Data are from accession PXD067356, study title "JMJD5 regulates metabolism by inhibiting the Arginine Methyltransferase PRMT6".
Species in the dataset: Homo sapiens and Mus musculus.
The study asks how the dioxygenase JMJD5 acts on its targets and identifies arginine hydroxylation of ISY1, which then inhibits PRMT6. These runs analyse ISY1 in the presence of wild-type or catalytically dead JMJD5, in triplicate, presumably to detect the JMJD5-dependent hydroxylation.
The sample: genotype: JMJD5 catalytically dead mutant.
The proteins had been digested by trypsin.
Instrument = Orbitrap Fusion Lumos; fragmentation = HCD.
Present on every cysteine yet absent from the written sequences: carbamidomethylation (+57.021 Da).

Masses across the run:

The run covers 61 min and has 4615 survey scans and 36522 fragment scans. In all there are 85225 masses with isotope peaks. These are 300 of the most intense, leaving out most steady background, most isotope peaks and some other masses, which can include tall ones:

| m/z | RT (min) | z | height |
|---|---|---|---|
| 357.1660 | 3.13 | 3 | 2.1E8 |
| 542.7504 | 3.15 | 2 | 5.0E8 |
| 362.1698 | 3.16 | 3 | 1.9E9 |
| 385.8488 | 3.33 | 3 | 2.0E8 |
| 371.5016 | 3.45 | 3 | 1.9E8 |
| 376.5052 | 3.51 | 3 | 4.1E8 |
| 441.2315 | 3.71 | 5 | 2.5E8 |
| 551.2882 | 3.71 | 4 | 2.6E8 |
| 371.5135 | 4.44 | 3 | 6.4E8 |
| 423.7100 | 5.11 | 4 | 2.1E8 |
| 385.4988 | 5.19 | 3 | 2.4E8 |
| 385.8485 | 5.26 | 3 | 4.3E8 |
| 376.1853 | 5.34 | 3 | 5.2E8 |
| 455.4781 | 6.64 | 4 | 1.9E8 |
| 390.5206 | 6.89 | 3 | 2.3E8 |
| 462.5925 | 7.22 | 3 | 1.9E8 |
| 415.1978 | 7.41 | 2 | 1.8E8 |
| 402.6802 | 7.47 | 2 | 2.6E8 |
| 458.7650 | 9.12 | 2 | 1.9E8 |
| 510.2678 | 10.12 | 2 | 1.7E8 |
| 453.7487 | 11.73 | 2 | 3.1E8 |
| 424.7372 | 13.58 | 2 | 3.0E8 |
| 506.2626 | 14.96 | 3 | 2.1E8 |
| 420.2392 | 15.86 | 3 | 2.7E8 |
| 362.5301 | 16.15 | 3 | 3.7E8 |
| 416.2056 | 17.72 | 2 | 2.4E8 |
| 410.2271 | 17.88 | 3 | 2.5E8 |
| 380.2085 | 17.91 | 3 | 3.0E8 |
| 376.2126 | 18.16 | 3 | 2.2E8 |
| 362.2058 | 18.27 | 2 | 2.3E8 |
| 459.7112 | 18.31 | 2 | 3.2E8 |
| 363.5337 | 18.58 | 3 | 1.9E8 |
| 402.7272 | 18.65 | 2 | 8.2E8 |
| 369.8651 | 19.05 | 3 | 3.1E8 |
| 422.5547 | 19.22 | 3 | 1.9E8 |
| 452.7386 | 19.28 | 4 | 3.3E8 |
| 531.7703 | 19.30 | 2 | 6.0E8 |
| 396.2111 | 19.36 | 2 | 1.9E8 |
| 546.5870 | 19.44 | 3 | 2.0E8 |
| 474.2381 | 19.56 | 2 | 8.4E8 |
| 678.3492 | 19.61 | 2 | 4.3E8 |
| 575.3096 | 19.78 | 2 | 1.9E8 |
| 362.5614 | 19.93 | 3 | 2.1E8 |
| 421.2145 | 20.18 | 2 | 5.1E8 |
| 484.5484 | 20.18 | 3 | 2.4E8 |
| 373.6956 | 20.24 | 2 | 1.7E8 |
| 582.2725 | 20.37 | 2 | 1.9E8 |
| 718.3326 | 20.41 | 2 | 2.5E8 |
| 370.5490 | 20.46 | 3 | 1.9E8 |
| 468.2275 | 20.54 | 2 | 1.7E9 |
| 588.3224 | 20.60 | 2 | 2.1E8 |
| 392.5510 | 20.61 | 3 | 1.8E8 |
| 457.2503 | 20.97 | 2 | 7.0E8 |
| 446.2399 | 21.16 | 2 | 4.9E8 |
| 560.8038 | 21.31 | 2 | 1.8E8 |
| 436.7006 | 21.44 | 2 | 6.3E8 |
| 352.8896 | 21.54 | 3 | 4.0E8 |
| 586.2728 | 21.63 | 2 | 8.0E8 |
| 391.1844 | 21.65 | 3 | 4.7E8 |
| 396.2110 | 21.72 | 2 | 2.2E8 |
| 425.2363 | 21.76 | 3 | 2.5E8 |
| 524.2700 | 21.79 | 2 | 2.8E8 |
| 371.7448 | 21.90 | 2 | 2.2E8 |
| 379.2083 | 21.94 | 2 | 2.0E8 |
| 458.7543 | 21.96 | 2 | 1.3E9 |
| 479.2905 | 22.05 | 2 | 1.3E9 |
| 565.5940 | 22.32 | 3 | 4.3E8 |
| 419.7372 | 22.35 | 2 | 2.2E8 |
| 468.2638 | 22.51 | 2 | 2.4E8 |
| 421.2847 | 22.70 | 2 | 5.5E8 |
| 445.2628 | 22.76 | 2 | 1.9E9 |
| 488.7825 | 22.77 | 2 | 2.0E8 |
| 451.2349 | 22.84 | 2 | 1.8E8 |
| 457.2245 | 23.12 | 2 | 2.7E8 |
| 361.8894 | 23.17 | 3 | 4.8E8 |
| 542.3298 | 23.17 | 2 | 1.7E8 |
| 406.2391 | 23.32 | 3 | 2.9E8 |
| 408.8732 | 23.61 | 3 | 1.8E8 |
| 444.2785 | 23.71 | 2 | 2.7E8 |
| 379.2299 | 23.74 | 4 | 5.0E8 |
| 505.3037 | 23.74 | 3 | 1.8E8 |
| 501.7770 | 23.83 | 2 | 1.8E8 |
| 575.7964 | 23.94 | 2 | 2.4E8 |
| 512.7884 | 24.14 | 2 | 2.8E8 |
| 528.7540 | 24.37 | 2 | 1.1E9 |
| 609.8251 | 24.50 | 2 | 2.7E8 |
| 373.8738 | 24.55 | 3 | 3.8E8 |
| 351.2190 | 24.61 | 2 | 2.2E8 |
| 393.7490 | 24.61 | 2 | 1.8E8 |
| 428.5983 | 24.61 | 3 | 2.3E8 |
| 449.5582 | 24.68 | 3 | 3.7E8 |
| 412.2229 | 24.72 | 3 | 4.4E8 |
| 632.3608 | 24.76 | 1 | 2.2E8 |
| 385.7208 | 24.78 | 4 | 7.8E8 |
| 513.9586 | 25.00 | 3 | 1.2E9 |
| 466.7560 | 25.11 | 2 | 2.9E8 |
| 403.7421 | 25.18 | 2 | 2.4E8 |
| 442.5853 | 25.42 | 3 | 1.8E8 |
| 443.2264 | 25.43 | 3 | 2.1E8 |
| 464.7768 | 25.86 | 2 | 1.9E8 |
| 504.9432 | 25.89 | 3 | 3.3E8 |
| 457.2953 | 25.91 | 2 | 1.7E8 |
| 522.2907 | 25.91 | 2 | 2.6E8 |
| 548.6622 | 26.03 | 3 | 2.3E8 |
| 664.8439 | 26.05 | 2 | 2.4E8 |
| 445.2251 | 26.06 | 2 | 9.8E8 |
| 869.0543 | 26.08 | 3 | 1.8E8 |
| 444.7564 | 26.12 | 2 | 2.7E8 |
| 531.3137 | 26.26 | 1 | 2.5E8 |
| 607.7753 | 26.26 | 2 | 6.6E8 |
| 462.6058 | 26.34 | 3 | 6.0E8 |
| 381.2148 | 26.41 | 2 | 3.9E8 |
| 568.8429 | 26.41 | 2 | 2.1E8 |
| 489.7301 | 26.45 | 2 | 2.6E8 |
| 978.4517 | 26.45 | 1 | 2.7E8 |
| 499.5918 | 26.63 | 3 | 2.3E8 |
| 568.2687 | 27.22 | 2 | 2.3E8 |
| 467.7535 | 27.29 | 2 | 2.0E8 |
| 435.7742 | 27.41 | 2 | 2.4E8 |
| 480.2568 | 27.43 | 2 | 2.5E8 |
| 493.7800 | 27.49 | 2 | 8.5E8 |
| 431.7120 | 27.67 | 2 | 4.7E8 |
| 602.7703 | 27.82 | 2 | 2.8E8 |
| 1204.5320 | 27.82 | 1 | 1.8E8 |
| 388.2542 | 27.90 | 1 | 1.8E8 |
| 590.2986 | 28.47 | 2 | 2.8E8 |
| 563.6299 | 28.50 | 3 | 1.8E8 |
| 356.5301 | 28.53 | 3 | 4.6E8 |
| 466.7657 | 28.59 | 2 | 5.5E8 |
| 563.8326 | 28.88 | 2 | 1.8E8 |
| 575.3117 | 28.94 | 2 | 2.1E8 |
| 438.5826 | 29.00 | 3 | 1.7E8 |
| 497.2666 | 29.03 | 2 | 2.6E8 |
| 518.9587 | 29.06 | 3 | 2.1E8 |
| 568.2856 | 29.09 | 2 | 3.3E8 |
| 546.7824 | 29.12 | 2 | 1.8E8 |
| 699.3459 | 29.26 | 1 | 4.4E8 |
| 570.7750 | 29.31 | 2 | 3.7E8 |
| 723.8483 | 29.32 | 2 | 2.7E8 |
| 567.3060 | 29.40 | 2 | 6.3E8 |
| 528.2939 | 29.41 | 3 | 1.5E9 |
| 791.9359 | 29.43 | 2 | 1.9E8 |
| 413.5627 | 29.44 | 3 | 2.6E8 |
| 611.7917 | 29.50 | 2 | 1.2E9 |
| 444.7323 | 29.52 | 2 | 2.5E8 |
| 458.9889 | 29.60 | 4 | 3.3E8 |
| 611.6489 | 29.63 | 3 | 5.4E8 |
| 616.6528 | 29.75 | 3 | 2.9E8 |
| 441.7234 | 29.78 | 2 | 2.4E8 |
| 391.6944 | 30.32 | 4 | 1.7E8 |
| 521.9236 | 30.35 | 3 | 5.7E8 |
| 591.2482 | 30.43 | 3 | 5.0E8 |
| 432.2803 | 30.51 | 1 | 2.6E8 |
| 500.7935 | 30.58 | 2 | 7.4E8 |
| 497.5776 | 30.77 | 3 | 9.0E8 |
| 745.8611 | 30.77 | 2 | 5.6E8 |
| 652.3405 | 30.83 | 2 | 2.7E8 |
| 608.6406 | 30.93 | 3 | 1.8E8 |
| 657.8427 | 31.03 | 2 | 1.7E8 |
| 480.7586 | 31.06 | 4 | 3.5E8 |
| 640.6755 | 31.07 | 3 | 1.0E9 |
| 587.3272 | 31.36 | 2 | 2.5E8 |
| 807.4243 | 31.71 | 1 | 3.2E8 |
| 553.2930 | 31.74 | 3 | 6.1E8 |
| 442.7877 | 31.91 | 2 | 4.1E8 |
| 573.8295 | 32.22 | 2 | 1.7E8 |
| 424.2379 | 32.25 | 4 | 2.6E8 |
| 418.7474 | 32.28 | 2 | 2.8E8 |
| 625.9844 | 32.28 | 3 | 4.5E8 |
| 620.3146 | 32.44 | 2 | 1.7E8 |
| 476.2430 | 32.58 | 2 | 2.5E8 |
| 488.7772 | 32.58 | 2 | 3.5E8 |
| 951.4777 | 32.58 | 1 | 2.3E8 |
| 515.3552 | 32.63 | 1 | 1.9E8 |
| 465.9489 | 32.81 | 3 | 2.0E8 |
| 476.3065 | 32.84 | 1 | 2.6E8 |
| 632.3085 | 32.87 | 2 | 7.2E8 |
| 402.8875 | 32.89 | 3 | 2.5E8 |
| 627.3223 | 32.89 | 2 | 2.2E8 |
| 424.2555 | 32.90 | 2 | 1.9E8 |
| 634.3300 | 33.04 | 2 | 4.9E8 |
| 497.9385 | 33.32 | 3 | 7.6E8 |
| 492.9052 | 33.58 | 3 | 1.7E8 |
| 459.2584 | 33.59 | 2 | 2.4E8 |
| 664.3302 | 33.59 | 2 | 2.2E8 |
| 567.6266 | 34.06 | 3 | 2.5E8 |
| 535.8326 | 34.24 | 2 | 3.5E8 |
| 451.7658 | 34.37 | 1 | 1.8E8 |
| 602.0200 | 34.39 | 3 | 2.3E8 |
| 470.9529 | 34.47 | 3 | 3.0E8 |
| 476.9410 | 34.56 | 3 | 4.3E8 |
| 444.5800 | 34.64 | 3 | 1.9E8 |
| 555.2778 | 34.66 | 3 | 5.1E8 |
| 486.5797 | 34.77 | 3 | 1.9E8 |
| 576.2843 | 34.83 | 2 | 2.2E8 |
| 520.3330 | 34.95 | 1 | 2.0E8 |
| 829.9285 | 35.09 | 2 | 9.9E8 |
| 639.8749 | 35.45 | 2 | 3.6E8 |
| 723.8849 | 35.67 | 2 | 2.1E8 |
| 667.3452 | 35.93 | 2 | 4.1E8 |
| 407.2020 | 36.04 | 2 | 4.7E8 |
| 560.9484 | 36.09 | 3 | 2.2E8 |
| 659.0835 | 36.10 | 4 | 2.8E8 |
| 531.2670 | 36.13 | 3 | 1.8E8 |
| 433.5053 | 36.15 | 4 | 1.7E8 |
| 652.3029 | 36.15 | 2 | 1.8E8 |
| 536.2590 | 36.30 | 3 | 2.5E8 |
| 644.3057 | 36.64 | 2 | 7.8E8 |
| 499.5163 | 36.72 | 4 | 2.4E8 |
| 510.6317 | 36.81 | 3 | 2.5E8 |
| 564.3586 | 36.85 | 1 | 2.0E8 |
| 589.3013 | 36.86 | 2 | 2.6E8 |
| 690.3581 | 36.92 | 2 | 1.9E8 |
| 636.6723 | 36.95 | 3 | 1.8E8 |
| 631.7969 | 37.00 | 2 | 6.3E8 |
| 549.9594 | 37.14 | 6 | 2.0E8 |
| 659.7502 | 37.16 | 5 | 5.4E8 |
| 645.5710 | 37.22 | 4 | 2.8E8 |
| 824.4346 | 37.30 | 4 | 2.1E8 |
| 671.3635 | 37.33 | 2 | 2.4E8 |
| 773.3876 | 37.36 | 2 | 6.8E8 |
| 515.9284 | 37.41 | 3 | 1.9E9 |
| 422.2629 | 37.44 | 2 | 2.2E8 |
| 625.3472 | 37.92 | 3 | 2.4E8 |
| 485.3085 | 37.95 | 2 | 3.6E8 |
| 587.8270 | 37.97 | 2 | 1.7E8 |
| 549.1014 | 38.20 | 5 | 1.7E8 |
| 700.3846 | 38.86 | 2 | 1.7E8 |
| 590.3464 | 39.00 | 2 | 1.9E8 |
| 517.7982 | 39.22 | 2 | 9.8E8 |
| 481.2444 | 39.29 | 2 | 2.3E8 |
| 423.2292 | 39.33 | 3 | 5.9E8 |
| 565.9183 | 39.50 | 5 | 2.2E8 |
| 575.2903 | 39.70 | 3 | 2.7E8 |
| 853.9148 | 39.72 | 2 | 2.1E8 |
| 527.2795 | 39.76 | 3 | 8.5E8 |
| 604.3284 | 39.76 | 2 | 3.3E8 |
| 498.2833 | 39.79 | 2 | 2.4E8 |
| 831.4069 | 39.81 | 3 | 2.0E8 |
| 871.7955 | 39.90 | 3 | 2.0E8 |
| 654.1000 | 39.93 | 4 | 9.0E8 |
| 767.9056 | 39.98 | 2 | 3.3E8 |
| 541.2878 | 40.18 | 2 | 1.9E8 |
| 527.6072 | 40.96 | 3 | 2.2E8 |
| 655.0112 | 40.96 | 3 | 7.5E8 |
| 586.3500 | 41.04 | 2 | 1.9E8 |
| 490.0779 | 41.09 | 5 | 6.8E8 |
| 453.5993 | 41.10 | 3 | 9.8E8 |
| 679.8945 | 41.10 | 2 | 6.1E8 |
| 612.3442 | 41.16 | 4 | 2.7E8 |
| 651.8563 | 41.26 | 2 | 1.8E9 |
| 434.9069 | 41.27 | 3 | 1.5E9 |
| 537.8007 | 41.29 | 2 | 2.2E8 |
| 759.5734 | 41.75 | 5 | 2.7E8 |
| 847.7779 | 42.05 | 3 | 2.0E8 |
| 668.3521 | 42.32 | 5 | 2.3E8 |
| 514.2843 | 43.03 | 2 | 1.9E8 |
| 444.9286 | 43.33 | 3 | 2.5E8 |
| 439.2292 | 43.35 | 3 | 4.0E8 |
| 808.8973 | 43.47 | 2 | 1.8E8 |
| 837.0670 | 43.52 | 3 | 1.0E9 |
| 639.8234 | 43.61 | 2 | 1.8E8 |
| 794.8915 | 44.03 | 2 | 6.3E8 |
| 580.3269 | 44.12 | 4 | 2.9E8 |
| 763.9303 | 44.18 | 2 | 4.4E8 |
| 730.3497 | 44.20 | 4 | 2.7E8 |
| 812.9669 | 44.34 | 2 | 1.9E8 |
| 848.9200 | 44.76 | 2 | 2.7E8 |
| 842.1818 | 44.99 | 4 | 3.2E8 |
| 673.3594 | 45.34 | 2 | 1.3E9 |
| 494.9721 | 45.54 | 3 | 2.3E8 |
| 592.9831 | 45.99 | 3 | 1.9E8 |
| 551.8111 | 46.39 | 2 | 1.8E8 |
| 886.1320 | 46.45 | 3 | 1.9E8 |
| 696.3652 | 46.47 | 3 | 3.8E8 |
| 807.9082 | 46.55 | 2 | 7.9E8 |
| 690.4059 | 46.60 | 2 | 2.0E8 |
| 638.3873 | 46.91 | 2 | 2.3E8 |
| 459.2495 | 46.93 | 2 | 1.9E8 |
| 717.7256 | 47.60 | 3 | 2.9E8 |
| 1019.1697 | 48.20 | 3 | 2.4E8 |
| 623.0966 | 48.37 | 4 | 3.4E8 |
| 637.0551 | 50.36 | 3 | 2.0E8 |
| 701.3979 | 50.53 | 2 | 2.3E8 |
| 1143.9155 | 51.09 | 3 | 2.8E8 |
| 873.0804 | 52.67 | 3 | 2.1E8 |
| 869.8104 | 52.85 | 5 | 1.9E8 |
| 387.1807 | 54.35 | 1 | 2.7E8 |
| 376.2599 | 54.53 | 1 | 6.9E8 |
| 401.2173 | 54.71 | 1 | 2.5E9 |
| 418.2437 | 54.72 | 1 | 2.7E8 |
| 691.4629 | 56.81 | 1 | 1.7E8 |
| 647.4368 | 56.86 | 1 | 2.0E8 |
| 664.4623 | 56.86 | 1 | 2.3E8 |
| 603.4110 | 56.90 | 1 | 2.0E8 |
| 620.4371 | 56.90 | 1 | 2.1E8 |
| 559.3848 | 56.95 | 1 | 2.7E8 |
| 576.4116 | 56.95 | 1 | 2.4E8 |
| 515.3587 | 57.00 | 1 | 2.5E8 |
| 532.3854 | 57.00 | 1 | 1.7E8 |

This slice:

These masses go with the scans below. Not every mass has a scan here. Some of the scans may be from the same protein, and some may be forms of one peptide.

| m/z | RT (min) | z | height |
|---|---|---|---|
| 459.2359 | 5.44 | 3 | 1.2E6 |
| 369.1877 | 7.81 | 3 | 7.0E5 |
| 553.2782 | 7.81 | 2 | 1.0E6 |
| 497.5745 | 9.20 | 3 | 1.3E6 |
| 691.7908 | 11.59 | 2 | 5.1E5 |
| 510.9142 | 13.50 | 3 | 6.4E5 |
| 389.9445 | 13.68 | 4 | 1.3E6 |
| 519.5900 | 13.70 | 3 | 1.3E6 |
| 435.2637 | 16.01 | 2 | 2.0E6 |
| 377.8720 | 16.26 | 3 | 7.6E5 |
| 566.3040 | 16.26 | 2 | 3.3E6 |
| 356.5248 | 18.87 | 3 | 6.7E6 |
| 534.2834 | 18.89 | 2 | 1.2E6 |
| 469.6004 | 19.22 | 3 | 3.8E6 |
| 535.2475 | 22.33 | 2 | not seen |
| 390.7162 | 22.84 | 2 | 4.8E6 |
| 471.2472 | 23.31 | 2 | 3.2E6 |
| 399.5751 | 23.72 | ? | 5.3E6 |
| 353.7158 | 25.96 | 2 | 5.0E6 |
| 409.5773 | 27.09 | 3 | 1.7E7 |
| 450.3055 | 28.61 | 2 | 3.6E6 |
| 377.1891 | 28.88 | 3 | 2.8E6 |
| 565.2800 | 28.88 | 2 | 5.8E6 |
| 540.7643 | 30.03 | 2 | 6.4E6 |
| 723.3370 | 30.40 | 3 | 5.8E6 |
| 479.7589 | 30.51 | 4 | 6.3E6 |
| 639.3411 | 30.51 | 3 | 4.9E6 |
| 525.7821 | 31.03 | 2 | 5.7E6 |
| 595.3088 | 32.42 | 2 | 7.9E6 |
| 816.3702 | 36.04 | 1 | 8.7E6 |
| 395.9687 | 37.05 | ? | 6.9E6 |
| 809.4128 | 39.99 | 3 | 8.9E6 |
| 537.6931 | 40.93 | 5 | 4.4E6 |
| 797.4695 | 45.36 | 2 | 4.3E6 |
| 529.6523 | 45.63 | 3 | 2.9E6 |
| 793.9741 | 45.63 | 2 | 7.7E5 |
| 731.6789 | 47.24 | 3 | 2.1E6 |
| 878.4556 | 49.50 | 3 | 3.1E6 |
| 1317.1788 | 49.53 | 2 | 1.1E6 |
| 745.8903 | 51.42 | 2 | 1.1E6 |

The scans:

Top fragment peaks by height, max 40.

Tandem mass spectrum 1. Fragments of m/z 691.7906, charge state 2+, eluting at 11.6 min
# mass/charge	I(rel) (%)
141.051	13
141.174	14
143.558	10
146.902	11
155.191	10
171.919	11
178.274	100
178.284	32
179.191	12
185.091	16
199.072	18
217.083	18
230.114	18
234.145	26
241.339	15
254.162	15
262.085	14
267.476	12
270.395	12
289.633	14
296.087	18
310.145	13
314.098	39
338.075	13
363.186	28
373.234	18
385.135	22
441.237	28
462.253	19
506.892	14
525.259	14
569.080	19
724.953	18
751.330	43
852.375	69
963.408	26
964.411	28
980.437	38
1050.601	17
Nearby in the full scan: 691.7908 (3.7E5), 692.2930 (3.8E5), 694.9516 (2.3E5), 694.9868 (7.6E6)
Matched peaks: {"199.072": "b2-H2O+", "217.083": "b2+", "234.145": "y2+", "314.098": "b3-H2O+", "363.186": "y3+", "385.135": "b4-H2O+", "462.253": "y4+", "751.330": "y6+", "852.375": "y7+", "963.408": "y8-NH3+", "964.411": "y8-NH3+ isotope", "980.437": "y8+"}
Best hit: ESDAQTCEVESK (prob. 0.99)
From: Protein aurora borealis (BORA, Q6PGQ7)

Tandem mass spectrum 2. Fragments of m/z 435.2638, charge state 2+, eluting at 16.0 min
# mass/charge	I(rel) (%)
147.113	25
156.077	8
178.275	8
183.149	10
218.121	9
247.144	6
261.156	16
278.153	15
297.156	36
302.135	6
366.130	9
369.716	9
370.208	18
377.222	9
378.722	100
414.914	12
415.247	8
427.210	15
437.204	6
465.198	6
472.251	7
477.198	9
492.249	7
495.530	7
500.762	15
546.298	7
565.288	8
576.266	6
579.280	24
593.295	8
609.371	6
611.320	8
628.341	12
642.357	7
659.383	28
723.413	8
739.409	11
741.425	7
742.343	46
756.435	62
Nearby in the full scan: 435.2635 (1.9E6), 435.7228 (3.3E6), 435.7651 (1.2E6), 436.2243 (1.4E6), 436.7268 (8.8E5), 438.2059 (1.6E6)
Matched peaks: {"147.113": "y1+", "183.149": "a2+", "261.156": "y2+", "369.716": "y6-H2O++", "370.208": "y6-NH3++", "378.722": "y6++", "546.298": "y4+", "609.371": "b5+", "642.357": "y5-NH3+", "659.383": "y5+", "723.413": "b6+", "739.409": "y6-NH3+", "756.435": "y6+"}
Best hit: LPLRENK (prob. 0.99)
From: TRIO and F-actin-binding protein (TRIOBP, Q9H2D6)
Probable co-eluting peptide: KYSDVMK [z=2] - y2+ 278.153, y3+ 377.222, y4+ 492.249, y5+ 579.280, b5+ 593.295, y6+ 742.343

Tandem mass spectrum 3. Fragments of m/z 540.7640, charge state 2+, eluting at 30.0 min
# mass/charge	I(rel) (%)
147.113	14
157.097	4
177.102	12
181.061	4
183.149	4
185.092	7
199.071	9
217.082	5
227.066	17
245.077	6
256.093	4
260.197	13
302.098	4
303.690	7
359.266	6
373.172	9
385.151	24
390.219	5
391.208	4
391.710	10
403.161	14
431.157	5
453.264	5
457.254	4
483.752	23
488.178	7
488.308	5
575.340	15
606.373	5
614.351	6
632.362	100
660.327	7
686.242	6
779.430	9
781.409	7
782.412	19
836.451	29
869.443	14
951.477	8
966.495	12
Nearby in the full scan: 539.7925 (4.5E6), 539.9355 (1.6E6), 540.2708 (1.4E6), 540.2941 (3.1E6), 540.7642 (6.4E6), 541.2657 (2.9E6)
Matched peaks: {"147.113": "y1+", "217.082": "a2+", "227.066": "b2-H2O+", "245.077": "b2+", "260.197": "y2+", "302.098": "b3+", "359.266": "y3+", "373.172": "GSEV internal", "390.219": "y7++", "431.157": "b4-H2O+", "488.178": "b5-H2O+", "488.308": "y4+", "575.340": "y5+", "614.351": "y6-H2O+", "632.362": "y6+", "779.430": "y7+", "836.451": "y8+", "951.477": "y9+"}
Best hit: EDGFGSEVIK (prob. 0.99)
From: Zinc finger protein 711 (ZNF711, Q9Y462)

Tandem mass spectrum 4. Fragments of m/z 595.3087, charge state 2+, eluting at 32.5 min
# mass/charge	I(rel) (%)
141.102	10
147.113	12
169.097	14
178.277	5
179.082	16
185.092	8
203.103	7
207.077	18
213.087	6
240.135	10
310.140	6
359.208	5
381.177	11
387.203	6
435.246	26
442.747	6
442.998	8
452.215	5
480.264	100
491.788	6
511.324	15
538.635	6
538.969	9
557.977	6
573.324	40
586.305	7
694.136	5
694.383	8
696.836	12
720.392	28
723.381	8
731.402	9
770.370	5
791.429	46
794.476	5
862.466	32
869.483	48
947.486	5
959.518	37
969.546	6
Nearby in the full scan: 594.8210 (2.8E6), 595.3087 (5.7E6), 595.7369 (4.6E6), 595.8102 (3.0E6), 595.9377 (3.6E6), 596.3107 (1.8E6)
Matched peaks: {"141.102": "PA-CO internal", "147.113": "y1+", "169.097": "PA internal", "203.103": "a2+", "213.087": "b2-H2O+", "240.135": "PAA internal", "310.140": "b3-H2O+", "381.177": "b4-H2O+", "387.203": "PAAF internal", "452.215": "b5-H2O+", "480.264": "y9++", "573.324": "y5+", "586.305": "precursor-H2O++", "720.392": "y6+", "791.429": "y7+", "862.466": "y8+", "959.518": "y9+"}
Best hit: ETPAAFPDTIK (prob. 0.99)
From: Neurobeachin (NBEA, Q8NFP9)

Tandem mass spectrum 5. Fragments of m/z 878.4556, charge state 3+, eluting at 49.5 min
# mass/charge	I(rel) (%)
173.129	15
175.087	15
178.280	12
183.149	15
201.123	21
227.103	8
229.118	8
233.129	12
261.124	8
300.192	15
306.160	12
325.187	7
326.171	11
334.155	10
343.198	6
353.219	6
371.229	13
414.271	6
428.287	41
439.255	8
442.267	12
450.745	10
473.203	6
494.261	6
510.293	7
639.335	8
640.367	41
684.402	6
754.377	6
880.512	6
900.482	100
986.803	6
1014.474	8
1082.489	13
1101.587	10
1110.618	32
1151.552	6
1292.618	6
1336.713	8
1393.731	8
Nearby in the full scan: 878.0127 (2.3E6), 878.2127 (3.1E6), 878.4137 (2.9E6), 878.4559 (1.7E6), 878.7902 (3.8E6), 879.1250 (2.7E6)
Matched peaks: {"173.129": "a2+", "201.123": "b2+", "227.103": "PE internal", "229.118": "VE internal", "233.129": "PY-CO internal", "261.124": "PY internal", "300.192": "b3+", "326.171": "PVE internal", "353.219": "b4-H2O+", "371.229": "b4+", "414.271": "a5+", "428.287": "y4+", "439.255": "PVEI internal", "442.267": "b5+", "450.745": "y8++", "473.203": "PYPD internal", "494.261": "PDPAL internal", "510.293": "PVEIA internal", "639.335": "PVEIAE internal", "640.367": "y6+", "880.512": "b9+", "900.482": "y8+", "1110.618": "y10+", "1336.713": "y12+", "1393.731": "y13+"}
Best hit: SLVAAPVEIAECGPEPIPYPDPALK (prob. 0.90)
From: Neurobeachin (NBEA, Q8NFP9)

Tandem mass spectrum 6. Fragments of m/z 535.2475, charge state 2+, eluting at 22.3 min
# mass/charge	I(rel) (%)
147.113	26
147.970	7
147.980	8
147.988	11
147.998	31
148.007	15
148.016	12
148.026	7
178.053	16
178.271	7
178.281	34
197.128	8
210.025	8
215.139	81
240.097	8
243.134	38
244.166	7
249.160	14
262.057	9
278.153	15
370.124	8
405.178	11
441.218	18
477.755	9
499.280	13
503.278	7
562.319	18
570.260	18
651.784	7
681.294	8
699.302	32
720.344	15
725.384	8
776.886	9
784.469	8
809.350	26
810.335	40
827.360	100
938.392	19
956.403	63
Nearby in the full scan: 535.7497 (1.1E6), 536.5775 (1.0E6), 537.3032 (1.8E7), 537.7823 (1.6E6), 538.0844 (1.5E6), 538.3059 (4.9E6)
Matched peaks: {"147.113": "y1+", "215.139": "a2+", "243.134": "b2+", "278.153": "y2+", "405.178": "y6-H2O++", "441.218": "y3+", "570.260": "y4+", "681.294": "y5-H2O+", "699.302": "y5+", "809.350": "y6-H2O+", "810.335": "y6-NH3+", "827.360": "y6+", "938.392": "y7-H2O+", "956.403": "y7+"}
Best hit: LEQEEYMK (prob. 0.99)
From: Unconventional myosin-Va (MYO5A, Q9Y4I1) (or a close relative)

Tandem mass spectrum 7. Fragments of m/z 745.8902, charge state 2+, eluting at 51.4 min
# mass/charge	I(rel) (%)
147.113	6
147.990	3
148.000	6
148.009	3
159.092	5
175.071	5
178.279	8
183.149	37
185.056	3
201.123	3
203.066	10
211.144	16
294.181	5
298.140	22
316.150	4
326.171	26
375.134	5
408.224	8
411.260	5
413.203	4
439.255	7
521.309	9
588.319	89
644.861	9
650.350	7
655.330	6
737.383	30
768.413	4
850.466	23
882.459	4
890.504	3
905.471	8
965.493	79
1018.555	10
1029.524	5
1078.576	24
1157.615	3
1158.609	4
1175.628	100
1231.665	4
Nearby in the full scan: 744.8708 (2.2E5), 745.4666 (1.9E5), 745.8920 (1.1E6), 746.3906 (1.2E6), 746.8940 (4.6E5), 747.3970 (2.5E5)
Matched peaks: {"147.113": "y1+", "175.071": "a2+", "183.149": "LP-CO internal", "185.056": "b2-H2O+", "201.123": "SL internal", "203.066": "b2+", "211.144": "LP internal", "294.181": "y2+", "298.140": "b3-H2O+", "316.150": "b3+", "326.171": "PID internal", "408.224": "y3+", "411.260": "SLPI internal", "413.203": "b4+", "439.255": "LPID internal", "521.309": "y4+", "588.319": "y10++", "644.861": "y11++", "650.350": "y5+", "655.330": "PIDLSE internal", "737.383": "y6+", "850.466": "y7+", "965.493": "y8+", "1078.576": "y9+", "1157.615": "y10-H2O+", "1158.609": "y10-NH3+", "1175.628": "y10+"}
Best hit: DSLPIDLSELNFK (prob. 0.99)
From: TOG array regulator of axonemal microtubules protein 1 (TOGARAM1, Q9Y4F4)

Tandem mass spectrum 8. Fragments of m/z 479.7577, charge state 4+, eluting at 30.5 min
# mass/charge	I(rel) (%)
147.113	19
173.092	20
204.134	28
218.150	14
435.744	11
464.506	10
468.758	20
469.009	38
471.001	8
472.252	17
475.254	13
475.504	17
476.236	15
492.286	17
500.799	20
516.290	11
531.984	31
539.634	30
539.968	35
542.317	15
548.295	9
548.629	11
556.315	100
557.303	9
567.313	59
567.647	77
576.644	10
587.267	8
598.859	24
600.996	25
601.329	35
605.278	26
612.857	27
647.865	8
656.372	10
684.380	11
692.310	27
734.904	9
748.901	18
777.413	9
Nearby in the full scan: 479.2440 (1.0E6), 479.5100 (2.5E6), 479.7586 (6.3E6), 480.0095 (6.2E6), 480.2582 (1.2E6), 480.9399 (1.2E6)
Matched peaks: {"147.113": "y1+", "218.150": "y2+", "435.744": "b7++", "472.252": "b4+", "475.254": "precursor-H2O++++", "475.504": "precursor-NH3++++", "476.236": "y4+", "492.286": "b8++", "556.315": "b9++", "587.267": "y5-H2O+", "605.278": "y5+", "612.857": "b10++", "647.865": "b11-NH3++", "656.372": "b11++", "692.310": "y6+"}
Best hit: LRSDLERLQLSEEEAK (prob. 0.99)
From: Unconventional myosin-Va (MYO5A, Q9Y4I1)

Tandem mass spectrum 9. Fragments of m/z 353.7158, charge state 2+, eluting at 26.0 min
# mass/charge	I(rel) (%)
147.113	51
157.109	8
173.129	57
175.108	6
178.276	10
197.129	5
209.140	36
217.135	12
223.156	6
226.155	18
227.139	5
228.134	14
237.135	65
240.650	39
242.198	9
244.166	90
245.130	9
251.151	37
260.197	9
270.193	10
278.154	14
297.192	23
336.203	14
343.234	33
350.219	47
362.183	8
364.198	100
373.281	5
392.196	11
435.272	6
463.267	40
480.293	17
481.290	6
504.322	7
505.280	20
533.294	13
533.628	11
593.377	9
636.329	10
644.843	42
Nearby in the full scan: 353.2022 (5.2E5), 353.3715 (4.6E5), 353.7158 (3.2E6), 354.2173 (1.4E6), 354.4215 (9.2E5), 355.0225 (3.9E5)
Matched peaks: none
Best hit: no peptide assigned

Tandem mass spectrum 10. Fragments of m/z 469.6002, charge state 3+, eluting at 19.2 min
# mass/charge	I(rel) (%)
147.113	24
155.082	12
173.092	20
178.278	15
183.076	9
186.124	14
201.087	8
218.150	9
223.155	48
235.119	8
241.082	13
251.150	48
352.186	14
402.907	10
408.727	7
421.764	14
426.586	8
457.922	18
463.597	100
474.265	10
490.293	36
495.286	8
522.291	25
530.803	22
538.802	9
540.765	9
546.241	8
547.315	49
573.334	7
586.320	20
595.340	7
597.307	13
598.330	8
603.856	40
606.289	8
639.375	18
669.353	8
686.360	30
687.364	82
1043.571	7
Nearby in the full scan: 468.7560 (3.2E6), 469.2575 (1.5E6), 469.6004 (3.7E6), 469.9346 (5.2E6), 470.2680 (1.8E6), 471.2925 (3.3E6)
Matched peaks: {"147.113": "y1+", "173.092": "a2+", "183.076": "b2-H2O+", "201.087": "b2+", "218.150": "y2+", "352.186": "b6-H2O++", "402.907": "y10+++", "408.727": "b7-H2O++", "421.764": "y7++", "426.586": "y11+++", "463.597": "precursor-H2O+++", "474.265": "y4+", "490.293": "y8++", "522.291": "b9-H2O++", "538.802": "y9-NH3++", "547.315": "y9++", "573.334": "y5+", "586.320": "b10-H2O++", "595.340": "y10-NH3++", "603.856": "y10++", "639.375": "y11++", "1043.571": "b9-H2O+"}
Best hit: EALNHRIVQQAK (prob. 0.99)
From: Unconventional myosin-Va (MYO5A, Q9Y4I1)

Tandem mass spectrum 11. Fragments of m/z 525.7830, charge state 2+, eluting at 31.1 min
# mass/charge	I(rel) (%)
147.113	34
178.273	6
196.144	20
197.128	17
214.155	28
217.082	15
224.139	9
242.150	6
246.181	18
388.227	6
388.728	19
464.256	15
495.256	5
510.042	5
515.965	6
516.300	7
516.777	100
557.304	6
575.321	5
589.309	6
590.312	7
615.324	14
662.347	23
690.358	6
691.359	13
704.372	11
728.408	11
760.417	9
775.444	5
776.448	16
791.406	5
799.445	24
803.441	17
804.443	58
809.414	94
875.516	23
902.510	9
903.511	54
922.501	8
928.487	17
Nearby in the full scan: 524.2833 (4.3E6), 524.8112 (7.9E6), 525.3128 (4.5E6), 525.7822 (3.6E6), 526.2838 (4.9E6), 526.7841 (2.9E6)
Matched peaks: {"214.155": "a2+", "217.082": "y2-H2O+", "224.139": "b2-H2O+", "242.150": "b2+", "464.256": "b8-H2O++", "516.777": "precursor-H2O++", "557.304": "y5-H2O+", "575.321": "y5+", "615.324": "b5-NH3+", "662.347": "y6+", "728.408": "b6-NH3+", "791.406": "y7-H2O+", "799.445": "b7-NH3+", "809.414": "y7+", "922.501": "y8+", "928.487": "b8-NH3+"}
Best hit: QIFSRLAES (prob. 0.99)
From: Exosome complex component RRP40 (EXOSC3, Q9NQT5)
Probable co-eluting peptide: FGLRDTIVK [z=2] - y1+ 147.113, y2+ 246.181, b5+ 589.309, b6+ 690.358, b7+ 803.441, b8+ 902.510

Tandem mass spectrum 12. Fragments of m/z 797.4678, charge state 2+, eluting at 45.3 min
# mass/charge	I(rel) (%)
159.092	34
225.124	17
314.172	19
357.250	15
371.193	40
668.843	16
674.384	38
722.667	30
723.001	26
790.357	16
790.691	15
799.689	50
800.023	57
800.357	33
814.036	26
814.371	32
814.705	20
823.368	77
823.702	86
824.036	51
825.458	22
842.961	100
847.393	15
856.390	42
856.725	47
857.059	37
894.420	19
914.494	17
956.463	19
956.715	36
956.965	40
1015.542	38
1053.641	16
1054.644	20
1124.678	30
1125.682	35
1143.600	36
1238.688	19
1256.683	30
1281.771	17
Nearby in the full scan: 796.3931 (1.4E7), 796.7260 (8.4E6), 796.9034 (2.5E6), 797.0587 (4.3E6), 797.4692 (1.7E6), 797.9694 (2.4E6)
Matched peaks: {"225.124": "b2-H2O+", "314.172": "b3+", "357.250": "y3+", "371.193": "b4+", "1053.641": "y9+", "1054.644": "y9+ isotope", "1124.678": "y10+", "1125.682": "y10+ isotope"}
Best hit: [+42.0106]-SIAGVAAQEIRVPLK (prob. 0.90)
From: ERBB receptor feedback inhibitor 1 (ERRFI1, Q9UJM3)

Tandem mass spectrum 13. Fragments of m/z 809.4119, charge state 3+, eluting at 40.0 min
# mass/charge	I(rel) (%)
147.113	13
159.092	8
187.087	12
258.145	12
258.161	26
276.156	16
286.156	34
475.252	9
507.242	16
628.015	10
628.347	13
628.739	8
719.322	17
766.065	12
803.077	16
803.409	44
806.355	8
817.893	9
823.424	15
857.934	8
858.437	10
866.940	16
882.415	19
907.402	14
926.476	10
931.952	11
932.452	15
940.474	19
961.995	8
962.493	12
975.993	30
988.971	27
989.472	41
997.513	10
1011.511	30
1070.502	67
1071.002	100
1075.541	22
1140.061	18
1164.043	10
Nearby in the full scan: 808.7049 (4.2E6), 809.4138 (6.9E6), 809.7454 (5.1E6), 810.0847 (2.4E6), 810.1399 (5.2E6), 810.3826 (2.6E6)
Matched peaks: {"147.113": "y1+", "258.145": "y2-H2O+", "276.156": "y2+", "475.252": "y4+", "766.065": "y20+++", "803.077": "precursor-H2O+++", "803.409": "precursor-NH3+++", "823.424": "b14++", "857.934": "b15-H2O++", "858.437": "b15-H2O++ isotope", "866.940": "b15++", "931.952": "b16-NH3++", "932.452": "b16-NH3++ isotope", "940.474": "b16++", "975.993": "b17++", "997.513": "y18-NH3++", "1011.511": "b18++", "1075.541": "b19++", "1140.061": "b20++"}
Best hit: EERELLRSTTSTIESFAAQEK via the M+1 peak (prob. 0.90)
From: Luc7-like protein 3 (LUC7L3, O95232)

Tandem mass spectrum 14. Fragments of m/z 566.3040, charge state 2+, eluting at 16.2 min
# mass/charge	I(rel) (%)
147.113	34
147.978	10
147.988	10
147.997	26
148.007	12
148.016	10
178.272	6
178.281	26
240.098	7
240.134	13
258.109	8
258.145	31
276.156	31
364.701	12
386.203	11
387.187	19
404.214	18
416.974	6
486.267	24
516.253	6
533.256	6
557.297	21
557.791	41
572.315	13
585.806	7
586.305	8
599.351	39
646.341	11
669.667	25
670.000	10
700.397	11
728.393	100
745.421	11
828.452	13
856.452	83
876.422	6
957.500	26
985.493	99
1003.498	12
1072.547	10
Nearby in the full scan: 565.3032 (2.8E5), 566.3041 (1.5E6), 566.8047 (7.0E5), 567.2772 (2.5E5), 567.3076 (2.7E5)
Matched peaks: {"147.113": "y1+", "240.098": "EQ-H2O internal", "258.109": "EQ internal", "258.145": "y2-H2O+", "276.156": "y2+", "364.701": "b6++", "386.203": "y3-H2O+", "387.187": "y3-NH3+", "404.214": "y3+", "486.267": "b4+", "533.256": "y4+", "557.297": "precursor-H2O++", "557.791": "precursor-NH3++", "599.351": "b5+", "646.341": "y5+", "700.397": "a6+", "728.393": "b6+", "828.452": "a7+", "856.452": "b7+", "957.500": "a8+", "985.493": "b8+"}
Best hit: RVTELEQEK (prob. 0.99)
From: Unconventional myosin-Va (MYO5A, Q9Y4I1)

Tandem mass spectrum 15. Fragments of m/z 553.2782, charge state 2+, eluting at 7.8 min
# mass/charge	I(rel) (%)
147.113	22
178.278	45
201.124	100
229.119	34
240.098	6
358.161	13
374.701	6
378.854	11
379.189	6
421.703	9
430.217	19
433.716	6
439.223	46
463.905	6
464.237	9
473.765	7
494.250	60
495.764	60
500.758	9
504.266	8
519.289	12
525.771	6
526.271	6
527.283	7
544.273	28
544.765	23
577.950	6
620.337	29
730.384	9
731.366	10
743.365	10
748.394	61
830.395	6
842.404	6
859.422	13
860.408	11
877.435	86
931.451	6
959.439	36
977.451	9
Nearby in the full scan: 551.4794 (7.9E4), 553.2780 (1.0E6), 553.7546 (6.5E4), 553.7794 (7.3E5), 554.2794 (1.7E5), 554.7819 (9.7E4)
Matched peaks: {"147.113": "y1+", "201.124": "a2+", "229.119": "b2+", "358.161": "b3+", "374.701": "y6++", "430.217": "y7-H2O++", "439.223": "y7++", "495.764": "y8++", "519.289": "y4+", "544.273": "precursor-H2O++", "544.765": "precursor-NH3++", "620.337": "y5+", "730.384": "y6-H2O+", "731.366": "y6-NH3+", "743.365": "b6+", "748.394": "y6+", "830.395": "b7+", "859.422": "y7-H2O+", "860.408": "y7-NH3+", "877.435": "y7+", "931.451": "a8+", "959.439": "b8+"}
Best hit: DLEQTRSEK (prob. 0.99)
From: Unconventional myosin-Va (MYO5A, Q9Y4I1)

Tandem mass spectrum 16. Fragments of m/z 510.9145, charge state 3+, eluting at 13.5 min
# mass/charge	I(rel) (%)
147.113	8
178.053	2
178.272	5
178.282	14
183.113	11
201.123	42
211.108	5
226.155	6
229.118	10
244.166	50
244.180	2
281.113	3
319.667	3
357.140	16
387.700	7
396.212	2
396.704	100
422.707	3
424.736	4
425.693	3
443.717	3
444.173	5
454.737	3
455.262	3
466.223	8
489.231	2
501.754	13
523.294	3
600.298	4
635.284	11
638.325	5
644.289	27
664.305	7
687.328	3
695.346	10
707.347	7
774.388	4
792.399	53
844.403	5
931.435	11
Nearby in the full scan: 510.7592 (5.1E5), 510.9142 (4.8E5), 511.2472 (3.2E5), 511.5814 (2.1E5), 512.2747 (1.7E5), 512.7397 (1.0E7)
Matched peaks: {"147.113": "y1+", "226.155": "y2-H2O+", "244.166": "y2+", "357.140": "PSGD internal", "422.707": "b7++", "466.223": "b8++", "600.298": "y6+", "635.284": "b12-H2O++", "644.289": "b12++", "687.328": "y7+", "707.347": "b6+", "844.403": "b7+", "931.435": "b8+"}
Best hit: RSQSFTHSPSGDPK (prob. 0.90)
From: Centrosomal protein of 170 kDa protein B (CEP170B, Q9Y4F5)

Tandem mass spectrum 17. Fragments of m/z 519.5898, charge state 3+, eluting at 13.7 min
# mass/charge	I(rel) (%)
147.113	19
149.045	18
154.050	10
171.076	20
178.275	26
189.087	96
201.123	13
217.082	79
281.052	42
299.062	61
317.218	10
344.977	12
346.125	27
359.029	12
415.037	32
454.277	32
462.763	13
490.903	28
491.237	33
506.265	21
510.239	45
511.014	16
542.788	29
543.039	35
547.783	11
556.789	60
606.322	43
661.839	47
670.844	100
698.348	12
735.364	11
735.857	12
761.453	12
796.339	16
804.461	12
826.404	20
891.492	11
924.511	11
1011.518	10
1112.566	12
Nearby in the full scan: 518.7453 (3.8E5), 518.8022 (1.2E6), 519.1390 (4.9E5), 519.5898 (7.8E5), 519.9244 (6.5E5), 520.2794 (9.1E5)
Matched peaks: {"147.113": "y1+", "189.087": "a2+", "201.123": "VT internal", "217.082": "b2+", "317.218": "y3+", "346.125": "b3+", "454.277": "y4+", "506.265": "y9++", "547.783": "y10-H2O++", "556.789": "y10++", "606.322": "y11++", "661.839": "y12-H2O++", "670.844": "y12++", "698.348": "y6+", "735.364": "y13++", "826.404": "y7+", "1011.518": "y9+", "1112.566": "y10+"}
Best hit: SEEVTGKQEDHGIK (prob. 0.99)
From: Rho guanine nucleotide exchange factor 5 (ARHGEF5, Q12774) (or a close relative)

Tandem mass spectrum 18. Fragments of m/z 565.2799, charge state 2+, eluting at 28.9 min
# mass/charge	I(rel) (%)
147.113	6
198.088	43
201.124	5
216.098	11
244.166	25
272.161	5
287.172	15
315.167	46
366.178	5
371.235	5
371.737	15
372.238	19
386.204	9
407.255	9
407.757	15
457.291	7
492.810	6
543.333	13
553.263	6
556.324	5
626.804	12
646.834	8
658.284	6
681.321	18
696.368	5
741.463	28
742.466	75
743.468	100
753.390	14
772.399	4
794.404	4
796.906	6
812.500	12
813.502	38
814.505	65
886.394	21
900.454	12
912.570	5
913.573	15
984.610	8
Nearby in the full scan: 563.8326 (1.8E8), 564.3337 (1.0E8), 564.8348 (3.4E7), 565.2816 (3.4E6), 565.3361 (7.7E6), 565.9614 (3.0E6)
Matched peaks: {"147.113": "y1+", "201.124": "a2+", "244.166": "y2+", "658.284": "b5+", "772.399": "y6+", "886.394": "b7+"}
Best hit: DLEYHLDPK (prob. 0.90)
From: Unconventional myosin-Va (MYO5A, Q9Y4I1)

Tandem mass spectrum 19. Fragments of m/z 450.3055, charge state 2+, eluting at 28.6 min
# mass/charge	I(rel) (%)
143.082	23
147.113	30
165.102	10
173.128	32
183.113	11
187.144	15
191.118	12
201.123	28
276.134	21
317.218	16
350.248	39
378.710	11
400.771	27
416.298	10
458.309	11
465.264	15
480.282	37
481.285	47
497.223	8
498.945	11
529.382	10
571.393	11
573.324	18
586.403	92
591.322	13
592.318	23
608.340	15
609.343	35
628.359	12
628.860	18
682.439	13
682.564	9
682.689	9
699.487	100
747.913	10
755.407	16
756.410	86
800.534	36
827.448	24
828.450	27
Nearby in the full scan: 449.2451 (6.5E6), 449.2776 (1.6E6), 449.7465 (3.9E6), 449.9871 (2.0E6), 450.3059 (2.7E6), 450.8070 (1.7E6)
Matched peaks: {"147.113": "y1+", "173.128": "a2+", "183.113": "b2-H2O+", "201.123": "b2+", "350.248": "y6++", "400.771": "y7++", "416.298": "y3+", "529.382": "y4+", "586.403": "y5+", "699.487": "y6+", "800.534": "y7+"}
Best hit: VTLGLIRK (prob. 0.99)
From: Exosome complex component RRP40 (EXOSC3, Q9NQT5)
Probable co-eluting peptide: AAFQYGIK [z=2] - b2+ 143.082, y3+ 317.218, y4+ 480.282, y5+ 608.340, y6+ 755.407

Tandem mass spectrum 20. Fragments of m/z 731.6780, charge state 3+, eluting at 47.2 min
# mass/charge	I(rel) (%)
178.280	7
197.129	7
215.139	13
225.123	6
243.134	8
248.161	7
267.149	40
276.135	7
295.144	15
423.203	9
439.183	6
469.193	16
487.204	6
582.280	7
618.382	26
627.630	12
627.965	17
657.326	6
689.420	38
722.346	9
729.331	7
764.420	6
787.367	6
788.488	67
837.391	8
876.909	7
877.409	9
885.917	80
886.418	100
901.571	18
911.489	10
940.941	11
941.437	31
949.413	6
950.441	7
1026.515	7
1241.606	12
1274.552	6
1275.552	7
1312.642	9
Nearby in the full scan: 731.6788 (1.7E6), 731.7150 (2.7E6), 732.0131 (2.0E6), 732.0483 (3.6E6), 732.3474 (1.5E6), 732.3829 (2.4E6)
Matched peaks: {"267.149": "a2+", "295.144": "b2+", "423.203": "b3+", "722.346": "y11++", "764.420": "y5+", "837.391": "y13++", "876.909": "y14-H2O++", "877.409": "y14-NH3++", "885.917": "y14++", "886.418": "y14++ isotope", "911.489": "y6+", "940.941": "y15-H2O++", "941.437": "y15-NH3++", "1026.515": "y7+", "1241.606": "y9+", "1312.642": "y10+"}
Best hit: FFQPTEMASQDFFQRWK (prob. 0.99)
From: AP-2 complex subunit alpha-2 (AP2A2, O94973)
Probable co-eluting peptide: ELEDLEGYQNTIVAGSLITK [z=3] - b2+ 243.134, y2+ 248.161, b4+ 487.204, y6+ 618.382, y7+ 689.420, b6+ 729.331, y8+ 788.488, y9+ 901.571, b8+ 949.413

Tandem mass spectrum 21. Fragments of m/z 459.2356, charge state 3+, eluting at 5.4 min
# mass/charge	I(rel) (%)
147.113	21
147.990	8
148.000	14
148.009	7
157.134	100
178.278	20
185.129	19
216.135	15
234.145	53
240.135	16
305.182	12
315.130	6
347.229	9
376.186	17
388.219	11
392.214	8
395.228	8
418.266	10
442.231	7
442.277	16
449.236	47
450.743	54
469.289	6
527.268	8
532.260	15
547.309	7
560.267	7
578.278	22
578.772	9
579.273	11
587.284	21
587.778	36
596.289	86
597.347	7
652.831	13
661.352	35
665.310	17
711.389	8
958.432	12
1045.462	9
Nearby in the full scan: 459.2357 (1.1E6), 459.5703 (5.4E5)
Matched peaks: {"147.113": "y1+", "157.134": "a2+", "185.129": "b2+", "216.135": "y2-H2O+", "234.145": "y2+", "305.182": "y3+", "392.214": "y4+", "449.236": "y5+", "469.289": "b4+", "527.268": "QRQN internal", "532.260": "y10++", "560.267": "y6-H2O+", "578.278": "y6+", "587.284": "y11-H2O++", "587.778": "y11-NH3++", "596.289": "y11++", "597.347": "b5+", "652.831": "y12++", "665.310": "y7+", "711.389": "b6+"}
Best hit: ALQRQNSEGSASK (prob. 0.99)
From: ERBB receptor feedback inhibitor 1 (ERRFI1, Q9UJM3)

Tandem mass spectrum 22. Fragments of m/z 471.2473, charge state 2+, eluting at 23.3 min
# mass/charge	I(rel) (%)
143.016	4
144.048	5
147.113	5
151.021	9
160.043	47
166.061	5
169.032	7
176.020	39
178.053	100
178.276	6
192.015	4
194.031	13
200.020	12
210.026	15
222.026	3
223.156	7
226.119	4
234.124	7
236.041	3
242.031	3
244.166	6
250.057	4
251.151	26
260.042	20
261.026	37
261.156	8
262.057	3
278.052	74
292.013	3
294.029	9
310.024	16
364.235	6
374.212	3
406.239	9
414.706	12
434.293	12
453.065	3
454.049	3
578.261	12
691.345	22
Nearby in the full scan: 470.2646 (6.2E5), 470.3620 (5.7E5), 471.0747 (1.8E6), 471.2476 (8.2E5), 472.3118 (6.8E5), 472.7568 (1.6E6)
Matched peaks: {"147.113": "y1+", "223.156": "a2+", "251.151": "b2+", "261.156": "y2+", "364.235": "b3+", "414.706": "y7++", "578.261": "y5+", "691.345": "y6+"}
Best hit: LHIGMENK (prob. 0.99)
From: Unconventional myosin-Va (MYO5A, Q9Y4I1)

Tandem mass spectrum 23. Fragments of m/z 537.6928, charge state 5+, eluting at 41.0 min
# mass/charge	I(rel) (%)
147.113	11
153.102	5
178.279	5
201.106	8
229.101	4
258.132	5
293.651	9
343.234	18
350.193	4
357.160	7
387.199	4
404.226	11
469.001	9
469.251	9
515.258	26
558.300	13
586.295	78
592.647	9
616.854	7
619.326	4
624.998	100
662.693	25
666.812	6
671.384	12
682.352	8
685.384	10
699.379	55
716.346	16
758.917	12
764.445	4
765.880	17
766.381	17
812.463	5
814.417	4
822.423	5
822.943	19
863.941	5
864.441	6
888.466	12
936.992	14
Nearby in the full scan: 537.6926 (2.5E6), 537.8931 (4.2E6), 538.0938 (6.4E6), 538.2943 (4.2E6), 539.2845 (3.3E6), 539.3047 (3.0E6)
Matched peaks: {"147.113": "y1+", "201.106": "PM-CO internal", "229.101": "PM internal", "258.132": "b4++", "293.651": "b5++", "343.234": "y3+", "350.193": "b6++", "357.160": "PMQ internal", "387.199": "b3+", "515.258": "b4+", "558.300": "a5+", "586.295": "b5+", "592.647": "y15+++", "616.854": "y11++", "624.998": "y16+++", "662.693": "y17+++", "671.384": "a6+", "685.384": "y12++", "699.379": "b6+", "758.917": "y13++", "812.463": "b7+", "822.943": "y14++", "888.466": "y15++", "936.992": "y16++"}
Best hit: RETQAILPMQFHSFDRSVVVPVK (prob. 0.99)
From: Neurobeachin (NBEA, Q8NFP9)

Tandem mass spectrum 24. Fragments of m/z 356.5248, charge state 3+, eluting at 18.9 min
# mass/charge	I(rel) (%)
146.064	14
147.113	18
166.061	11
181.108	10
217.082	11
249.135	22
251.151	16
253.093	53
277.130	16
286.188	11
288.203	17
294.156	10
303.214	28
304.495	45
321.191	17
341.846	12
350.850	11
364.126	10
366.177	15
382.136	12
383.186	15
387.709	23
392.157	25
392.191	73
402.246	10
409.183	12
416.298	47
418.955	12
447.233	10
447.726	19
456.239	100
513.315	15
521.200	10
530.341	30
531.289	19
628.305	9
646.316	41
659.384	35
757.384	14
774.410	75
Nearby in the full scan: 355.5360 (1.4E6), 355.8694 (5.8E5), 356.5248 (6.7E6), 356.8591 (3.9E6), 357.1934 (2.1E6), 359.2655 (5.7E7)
Matched peaks: {"147.113": "y1+", "253.093": "HD internal", "286.188": "y2-NH3+", "294.156": "b2+", "303.214": "y2+", "304.495": "y7+++", "321.191": "y5-H2O++", "350.850": "precursor-NH3+++", "364.126": "HDE-H2O internal", "382.136": "HDE internal", "387.709": "y6++", "409.183": "b3+", "416.298": "y3+", "447.233": "y7-H2O++", "447.726": "y7-NH3++", "456.239": "y7++", "513.315": "y4-NH3+", "530.341": "y4+", "659.384": "y5+", "757.384": "y6-NH3+", "774.410": "y6+"}
Best hit: [+43.0058]-IHDENLRK (prob. 0.85)
From: Luc7-like protein 3 (LUC7L3, O95232)

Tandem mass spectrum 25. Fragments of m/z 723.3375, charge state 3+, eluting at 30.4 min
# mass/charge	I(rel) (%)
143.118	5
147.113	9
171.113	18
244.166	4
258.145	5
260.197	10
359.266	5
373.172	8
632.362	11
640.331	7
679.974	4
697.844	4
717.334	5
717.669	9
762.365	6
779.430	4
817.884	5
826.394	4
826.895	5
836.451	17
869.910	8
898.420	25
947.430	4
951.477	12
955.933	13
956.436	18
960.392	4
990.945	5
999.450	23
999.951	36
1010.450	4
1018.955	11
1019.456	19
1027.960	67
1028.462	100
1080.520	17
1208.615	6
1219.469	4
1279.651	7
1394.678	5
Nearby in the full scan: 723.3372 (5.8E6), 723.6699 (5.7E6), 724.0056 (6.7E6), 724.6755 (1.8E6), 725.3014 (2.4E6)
Against scan 3, this peptide measures about 1087.48 Da heavier. Recurring here: that scan's y1+, y2+, y3+, y6+, y7+, y8+ and y9+.
Matched peaks: {"143.118": "a2+", "147.113": "y1+", "171.113": "b2+", "258.145": "b3+", "260.197": "y2+", "359.266": "y3+", "373.172": "b4+", "632.362": "y6+", "640.331": "y12++", "697.844": "y13++", "717.334": "precursor-H2O+++", "717.669": "precursor-NH3+++", "762.365": "y14++", "779.430": "y7+", "817.884": "y15-NH3++", "826.394": "y15++", "826.895": "y15++ isotope", "836.451": "y8+", "869.910": "y16++", "898.420": "y17++", "947.430": "y18-NH3++", "951.477": "y9+", "955.933": "y18++", "956.436": "y18++ isotope", "960.392": "b10+", "990.945": "y19-NH3++", "999.450": "y19++", "999.951": "y19++ isotope", "1018.955": "y20-H2O++", "1019.456": "y20-NH3++", "1027.960": "y20++", "1028.462": "y20++ isotope", "1080.520": "y10+", "1208.615": "y11+", "1279.651": "y12+", "1394.678": "y13+"}
Best hit: IGSDGSQEDAKEDGFGSEVIK (prob. 0.99)
From: Zinc finger protein 711 (ZNF711, Q9Y462)

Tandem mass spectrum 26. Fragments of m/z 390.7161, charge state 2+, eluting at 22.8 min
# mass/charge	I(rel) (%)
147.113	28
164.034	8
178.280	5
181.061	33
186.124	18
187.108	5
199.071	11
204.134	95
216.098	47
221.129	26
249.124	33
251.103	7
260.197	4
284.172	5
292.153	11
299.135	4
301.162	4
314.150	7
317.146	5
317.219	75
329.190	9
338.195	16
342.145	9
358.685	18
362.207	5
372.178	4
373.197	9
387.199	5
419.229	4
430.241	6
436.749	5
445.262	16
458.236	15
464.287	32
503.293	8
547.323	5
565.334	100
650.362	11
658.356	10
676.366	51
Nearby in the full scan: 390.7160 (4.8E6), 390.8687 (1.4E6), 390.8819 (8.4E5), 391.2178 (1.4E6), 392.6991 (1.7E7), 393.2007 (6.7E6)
Matched peaks: {"147.113": "y1+", "186.124": "y2-H2O+", "187.108": "y2-NH3+", "199.071": "b2-NH3+", "204.134": "y2+", "216.098": "b2+", "221.129": "TF-CO internal", "249.124": "TF internal", "299.135": "b3-H2O+", "317.146": "b3+", "317.219": "y3+", "338.195": "y6-H2O++", "362.207": "TFL internal", "419.229": "TFLG internal", "464.287": "y4+", "547.323": "y5-H2O+", "565.334": "y5+", "676.366": "y6-NH3+"}
Best hit: SQTFLGK (prob. 0.99)
From: Rho guanine nucleotide exchange factor 5 (ARHGEF5, Q12774) (or a close relative)

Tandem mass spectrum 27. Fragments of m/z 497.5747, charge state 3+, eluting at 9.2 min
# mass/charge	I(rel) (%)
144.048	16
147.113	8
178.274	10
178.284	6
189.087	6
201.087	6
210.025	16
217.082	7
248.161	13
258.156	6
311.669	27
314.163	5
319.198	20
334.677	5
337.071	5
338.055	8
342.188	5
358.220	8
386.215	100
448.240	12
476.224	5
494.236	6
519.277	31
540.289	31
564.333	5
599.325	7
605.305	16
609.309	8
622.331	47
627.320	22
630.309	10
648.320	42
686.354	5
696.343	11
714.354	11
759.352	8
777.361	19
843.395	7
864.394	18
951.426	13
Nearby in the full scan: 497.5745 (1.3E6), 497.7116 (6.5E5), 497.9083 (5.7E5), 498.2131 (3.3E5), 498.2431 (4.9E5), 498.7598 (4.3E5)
Matched peaks: {"147.113": "y1+", "189.087": "SE-CO internal", "201.087": "EA internal", "217.082": "SE internal", "248.161": "y2+", "258.156": "b2+", "314.163": "b6++", "319.198": "y3+", "358.220": "a3+", "386.215": "b3+", "448.240": "y4+", "519.277": "y5+", "540.289": "b5+", "599.325": "a6+", "609.309": "b6-H2O+", "627.320": "b6+", "630.309": "y6-H2O+", "648.320": "y6+", "686.354": "a7+", "696.343": "b7-H2O+", "714.354": "b7+", "759.352": "y7-H2O+", "777.361": "y7+", "843.395": "b8+", "864.394": "y8+", "951.426": "y9+"}
Best hit: RTQPGSSEEAEATK (prob. 0.99)
From: Rho guanine nucleotide exchange factor 5 (ARHGEF5, Q12774)

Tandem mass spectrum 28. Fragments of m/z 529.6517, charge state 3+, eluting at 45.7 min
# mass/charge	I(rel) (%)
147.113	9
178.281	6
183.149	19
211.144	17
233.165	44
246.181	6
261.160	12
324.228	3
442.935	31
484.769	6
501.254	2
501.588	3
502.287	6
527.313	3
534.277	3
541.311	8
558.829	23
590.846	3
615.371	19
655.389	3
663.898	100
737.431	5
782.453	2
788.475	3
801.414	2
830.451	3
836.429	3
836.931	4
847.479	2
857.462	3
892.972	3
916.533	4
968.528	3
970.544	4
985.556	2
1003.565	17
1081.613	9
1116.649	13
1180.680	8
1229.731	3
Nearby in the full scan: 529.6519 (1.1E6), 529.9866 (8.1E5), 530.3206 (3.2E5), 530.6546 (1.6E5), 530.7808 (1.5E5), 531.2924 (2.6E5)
Matched peaks: {"147.113": "y1+", "183.149": "PL-CO internal", "211.144": "PL internal", "233.165": "a2+", "246.181": "y2+", "261.160": "b2+", "324.228": "PLI internal", "442.935": "y11+++", "502.287": "y8++", "558.829": "y9++", "615.371": "y10++", "655.389": "y11-NH3++", "663.898": "y11++", "737.431": "y12++", "788.475": "y6+", "916.533": "y7+", "985.556": "y8-H2O+", "1003.565": "y8+", "1116.649": "y9+", "1229.731": "y10+"}
Best hit: IFPLISQSRWLVK (prob. 0.99)
From: Rho guanine nucleotide exchange factor 5 (ARHGEF5, Q12774)

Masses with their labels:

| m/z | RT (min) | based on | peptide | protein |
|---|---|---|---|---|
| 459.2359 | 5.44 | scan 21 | ALQRQNSEGSASK | ERRFI1 |
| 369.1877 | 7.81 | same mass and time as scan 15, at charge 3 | DLEQTRSEK | MYO5A |
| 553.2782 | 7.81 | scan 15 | DLEQTRSEK | MYO5A |
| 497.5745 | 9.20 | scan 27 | RTQPGSSEEAEATK | ARHGEF5 |
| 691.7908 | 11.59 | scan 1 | ESDAQTCEVESK | BORA |
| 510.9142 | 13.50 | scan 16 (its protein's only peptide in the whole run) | RSQSFTHSPSGDPK | CEP170B (rests on one peptide) |
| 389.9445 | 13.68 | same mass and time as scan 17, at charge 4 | SEEVTGKQEDHGIK | ARHGEF5 (or a close relative) |
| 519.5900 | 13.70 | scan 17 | SEEVTGKQEDHGIK | ARHGEF5 (or a close relative) |
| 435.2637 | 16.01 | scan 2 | LPLRENK | TRIOBP |
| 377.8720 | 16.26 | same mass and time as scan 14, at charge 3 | RVTELEQEK | MYO5A |
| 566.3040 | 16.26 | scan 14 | RVTELEQEK | MYO5A |
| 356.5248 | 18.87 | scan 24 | [+43.0058]-IHDENLRK | LUC7L3 |
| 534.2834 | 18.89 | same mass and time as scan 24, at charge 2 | [+43.0058]-IHDENLRK | LUC7L3 |
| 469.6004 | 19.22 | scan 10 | EALNHRIVQQAK | MYO5A |
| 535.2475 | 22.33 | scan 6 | LEQEEYMK | MYO5A (or a close relative) |
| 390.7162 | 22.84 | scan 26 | SQTFLGK | ARHGEF5 (or a close relative) |
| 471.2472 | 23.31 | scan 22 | LHIGMENK | MYO5A |
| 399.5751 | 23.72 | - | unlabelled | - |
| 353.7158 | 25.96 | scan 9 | unlabelled | - |
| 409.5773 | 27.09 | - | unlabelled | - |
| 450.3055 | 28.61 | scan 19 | VTLGLIRK | EXOSC3 |
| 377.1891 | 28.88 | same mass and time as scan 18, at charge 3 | DLEYHLDPK | MYO5A |
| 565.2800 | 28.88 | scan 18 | DLEYHLDPK | MYO5A |
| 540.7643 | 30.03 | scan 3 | EDGFGSEVIK | ZNF711 |
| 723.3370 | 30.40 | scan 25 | IGSDGSQEDAKEDGFGSEVIK | ZNF711 |
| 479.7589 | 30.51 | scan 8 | LRSDLERLQLSEEEAK | MYO5A |
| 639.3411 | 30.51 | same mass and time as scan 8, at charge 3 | LRSDLERLQLSEEEAK | MYO5A |
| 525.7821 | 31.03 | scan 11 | QIFSRLAES | EXOSC3 |
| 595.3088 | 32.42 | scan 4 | ETPAAFPDTIK | NBEA |
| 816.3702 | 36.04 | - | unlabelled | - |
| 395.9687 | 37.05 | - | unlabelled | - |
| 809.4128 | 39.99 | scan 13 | EERELLRSTTSTIESFAAQEK via the M+1 peak | LUC7L3 |
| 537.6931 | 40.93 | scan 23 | RETQAILPMQFHSFDRSVVVPVK | NBEA |
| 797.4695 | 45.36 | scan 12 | [+42.0106]-SIAGVAAQEIRVPLK | ERRFI1 |
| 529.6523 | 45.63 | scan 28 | IFPLISQSRWLVK | ARHGEF5 |
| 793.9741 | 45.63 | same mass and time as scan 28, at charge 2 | IFPLISQSRWLVK | ARHGEF5 |
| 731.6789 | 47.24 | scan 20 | FFQPTEMASQDFFQRWK | AP2A2 |
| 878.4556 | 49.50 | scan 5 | SLVAAPVEIAECGPEPIPYPDPALK | NBEA |
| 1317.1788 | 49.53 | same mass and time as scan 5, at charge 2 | SLVAAPVEIAECGPEPIPYPDPALK | NBEA |
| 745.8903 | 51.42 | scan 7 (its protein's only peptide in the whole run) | DSLPIDLSELNFK | TOGARAM1 (rests on one peptide) |

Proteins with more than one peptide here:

- Scans 3 and 25: 2 peptides of Zinc finger protein 711 (ZNF711, Q9Y462). These scans cover residues 225-245 of its 761 residues.
- Scans 4, 5 and 23: 3 peptides of Neurobeachin (NBEA, Q8NFP9). These scans cover residues 1643-1653 and 1749-1796 of its 2946 residues.
- Scans 6, 8, 10, 14, 15, 18 and 22: 7 peptides of Unconventional myosin-Va (MYO5A, Q9Y4I1). These scans cover residues 47-55, 472-479, 921-928, 964-979, 998-1006, 1039-1050 and 1161-1169 of its 1855 residues. 1 of the peptides could also come from a close relative.
- Scans 11 and 19: 2 peptides of Exosome complex component RRP40 (EXOSC3, Q9NQT5). These scans cover residues 202-209 and 267-275 of its 275 residues.
- Scans 12 and 21: 2 peptides of ERBB receptor feedback inhibitor 1 (ERRFI1, Q9UJM3). These scans cover residues 2-16 and 363-375 of its 462 residues.
- Scans 13 and 24: 2 peptides of Luc7-like protein 3 (LUC7L3, O95232). These scans cover residues 61-68 and 167-187 of its 432 residues.
- Scans 17, 26, 27 and 28: 4 peptides of Rho guanine nucleotide exchange factor 5 (ARHGEF5, Q12774). These scans cover residues 345-365, 1330-1343 and 1381-1393 of its 1597 residues. 2 of the peptides could also come from a close relative.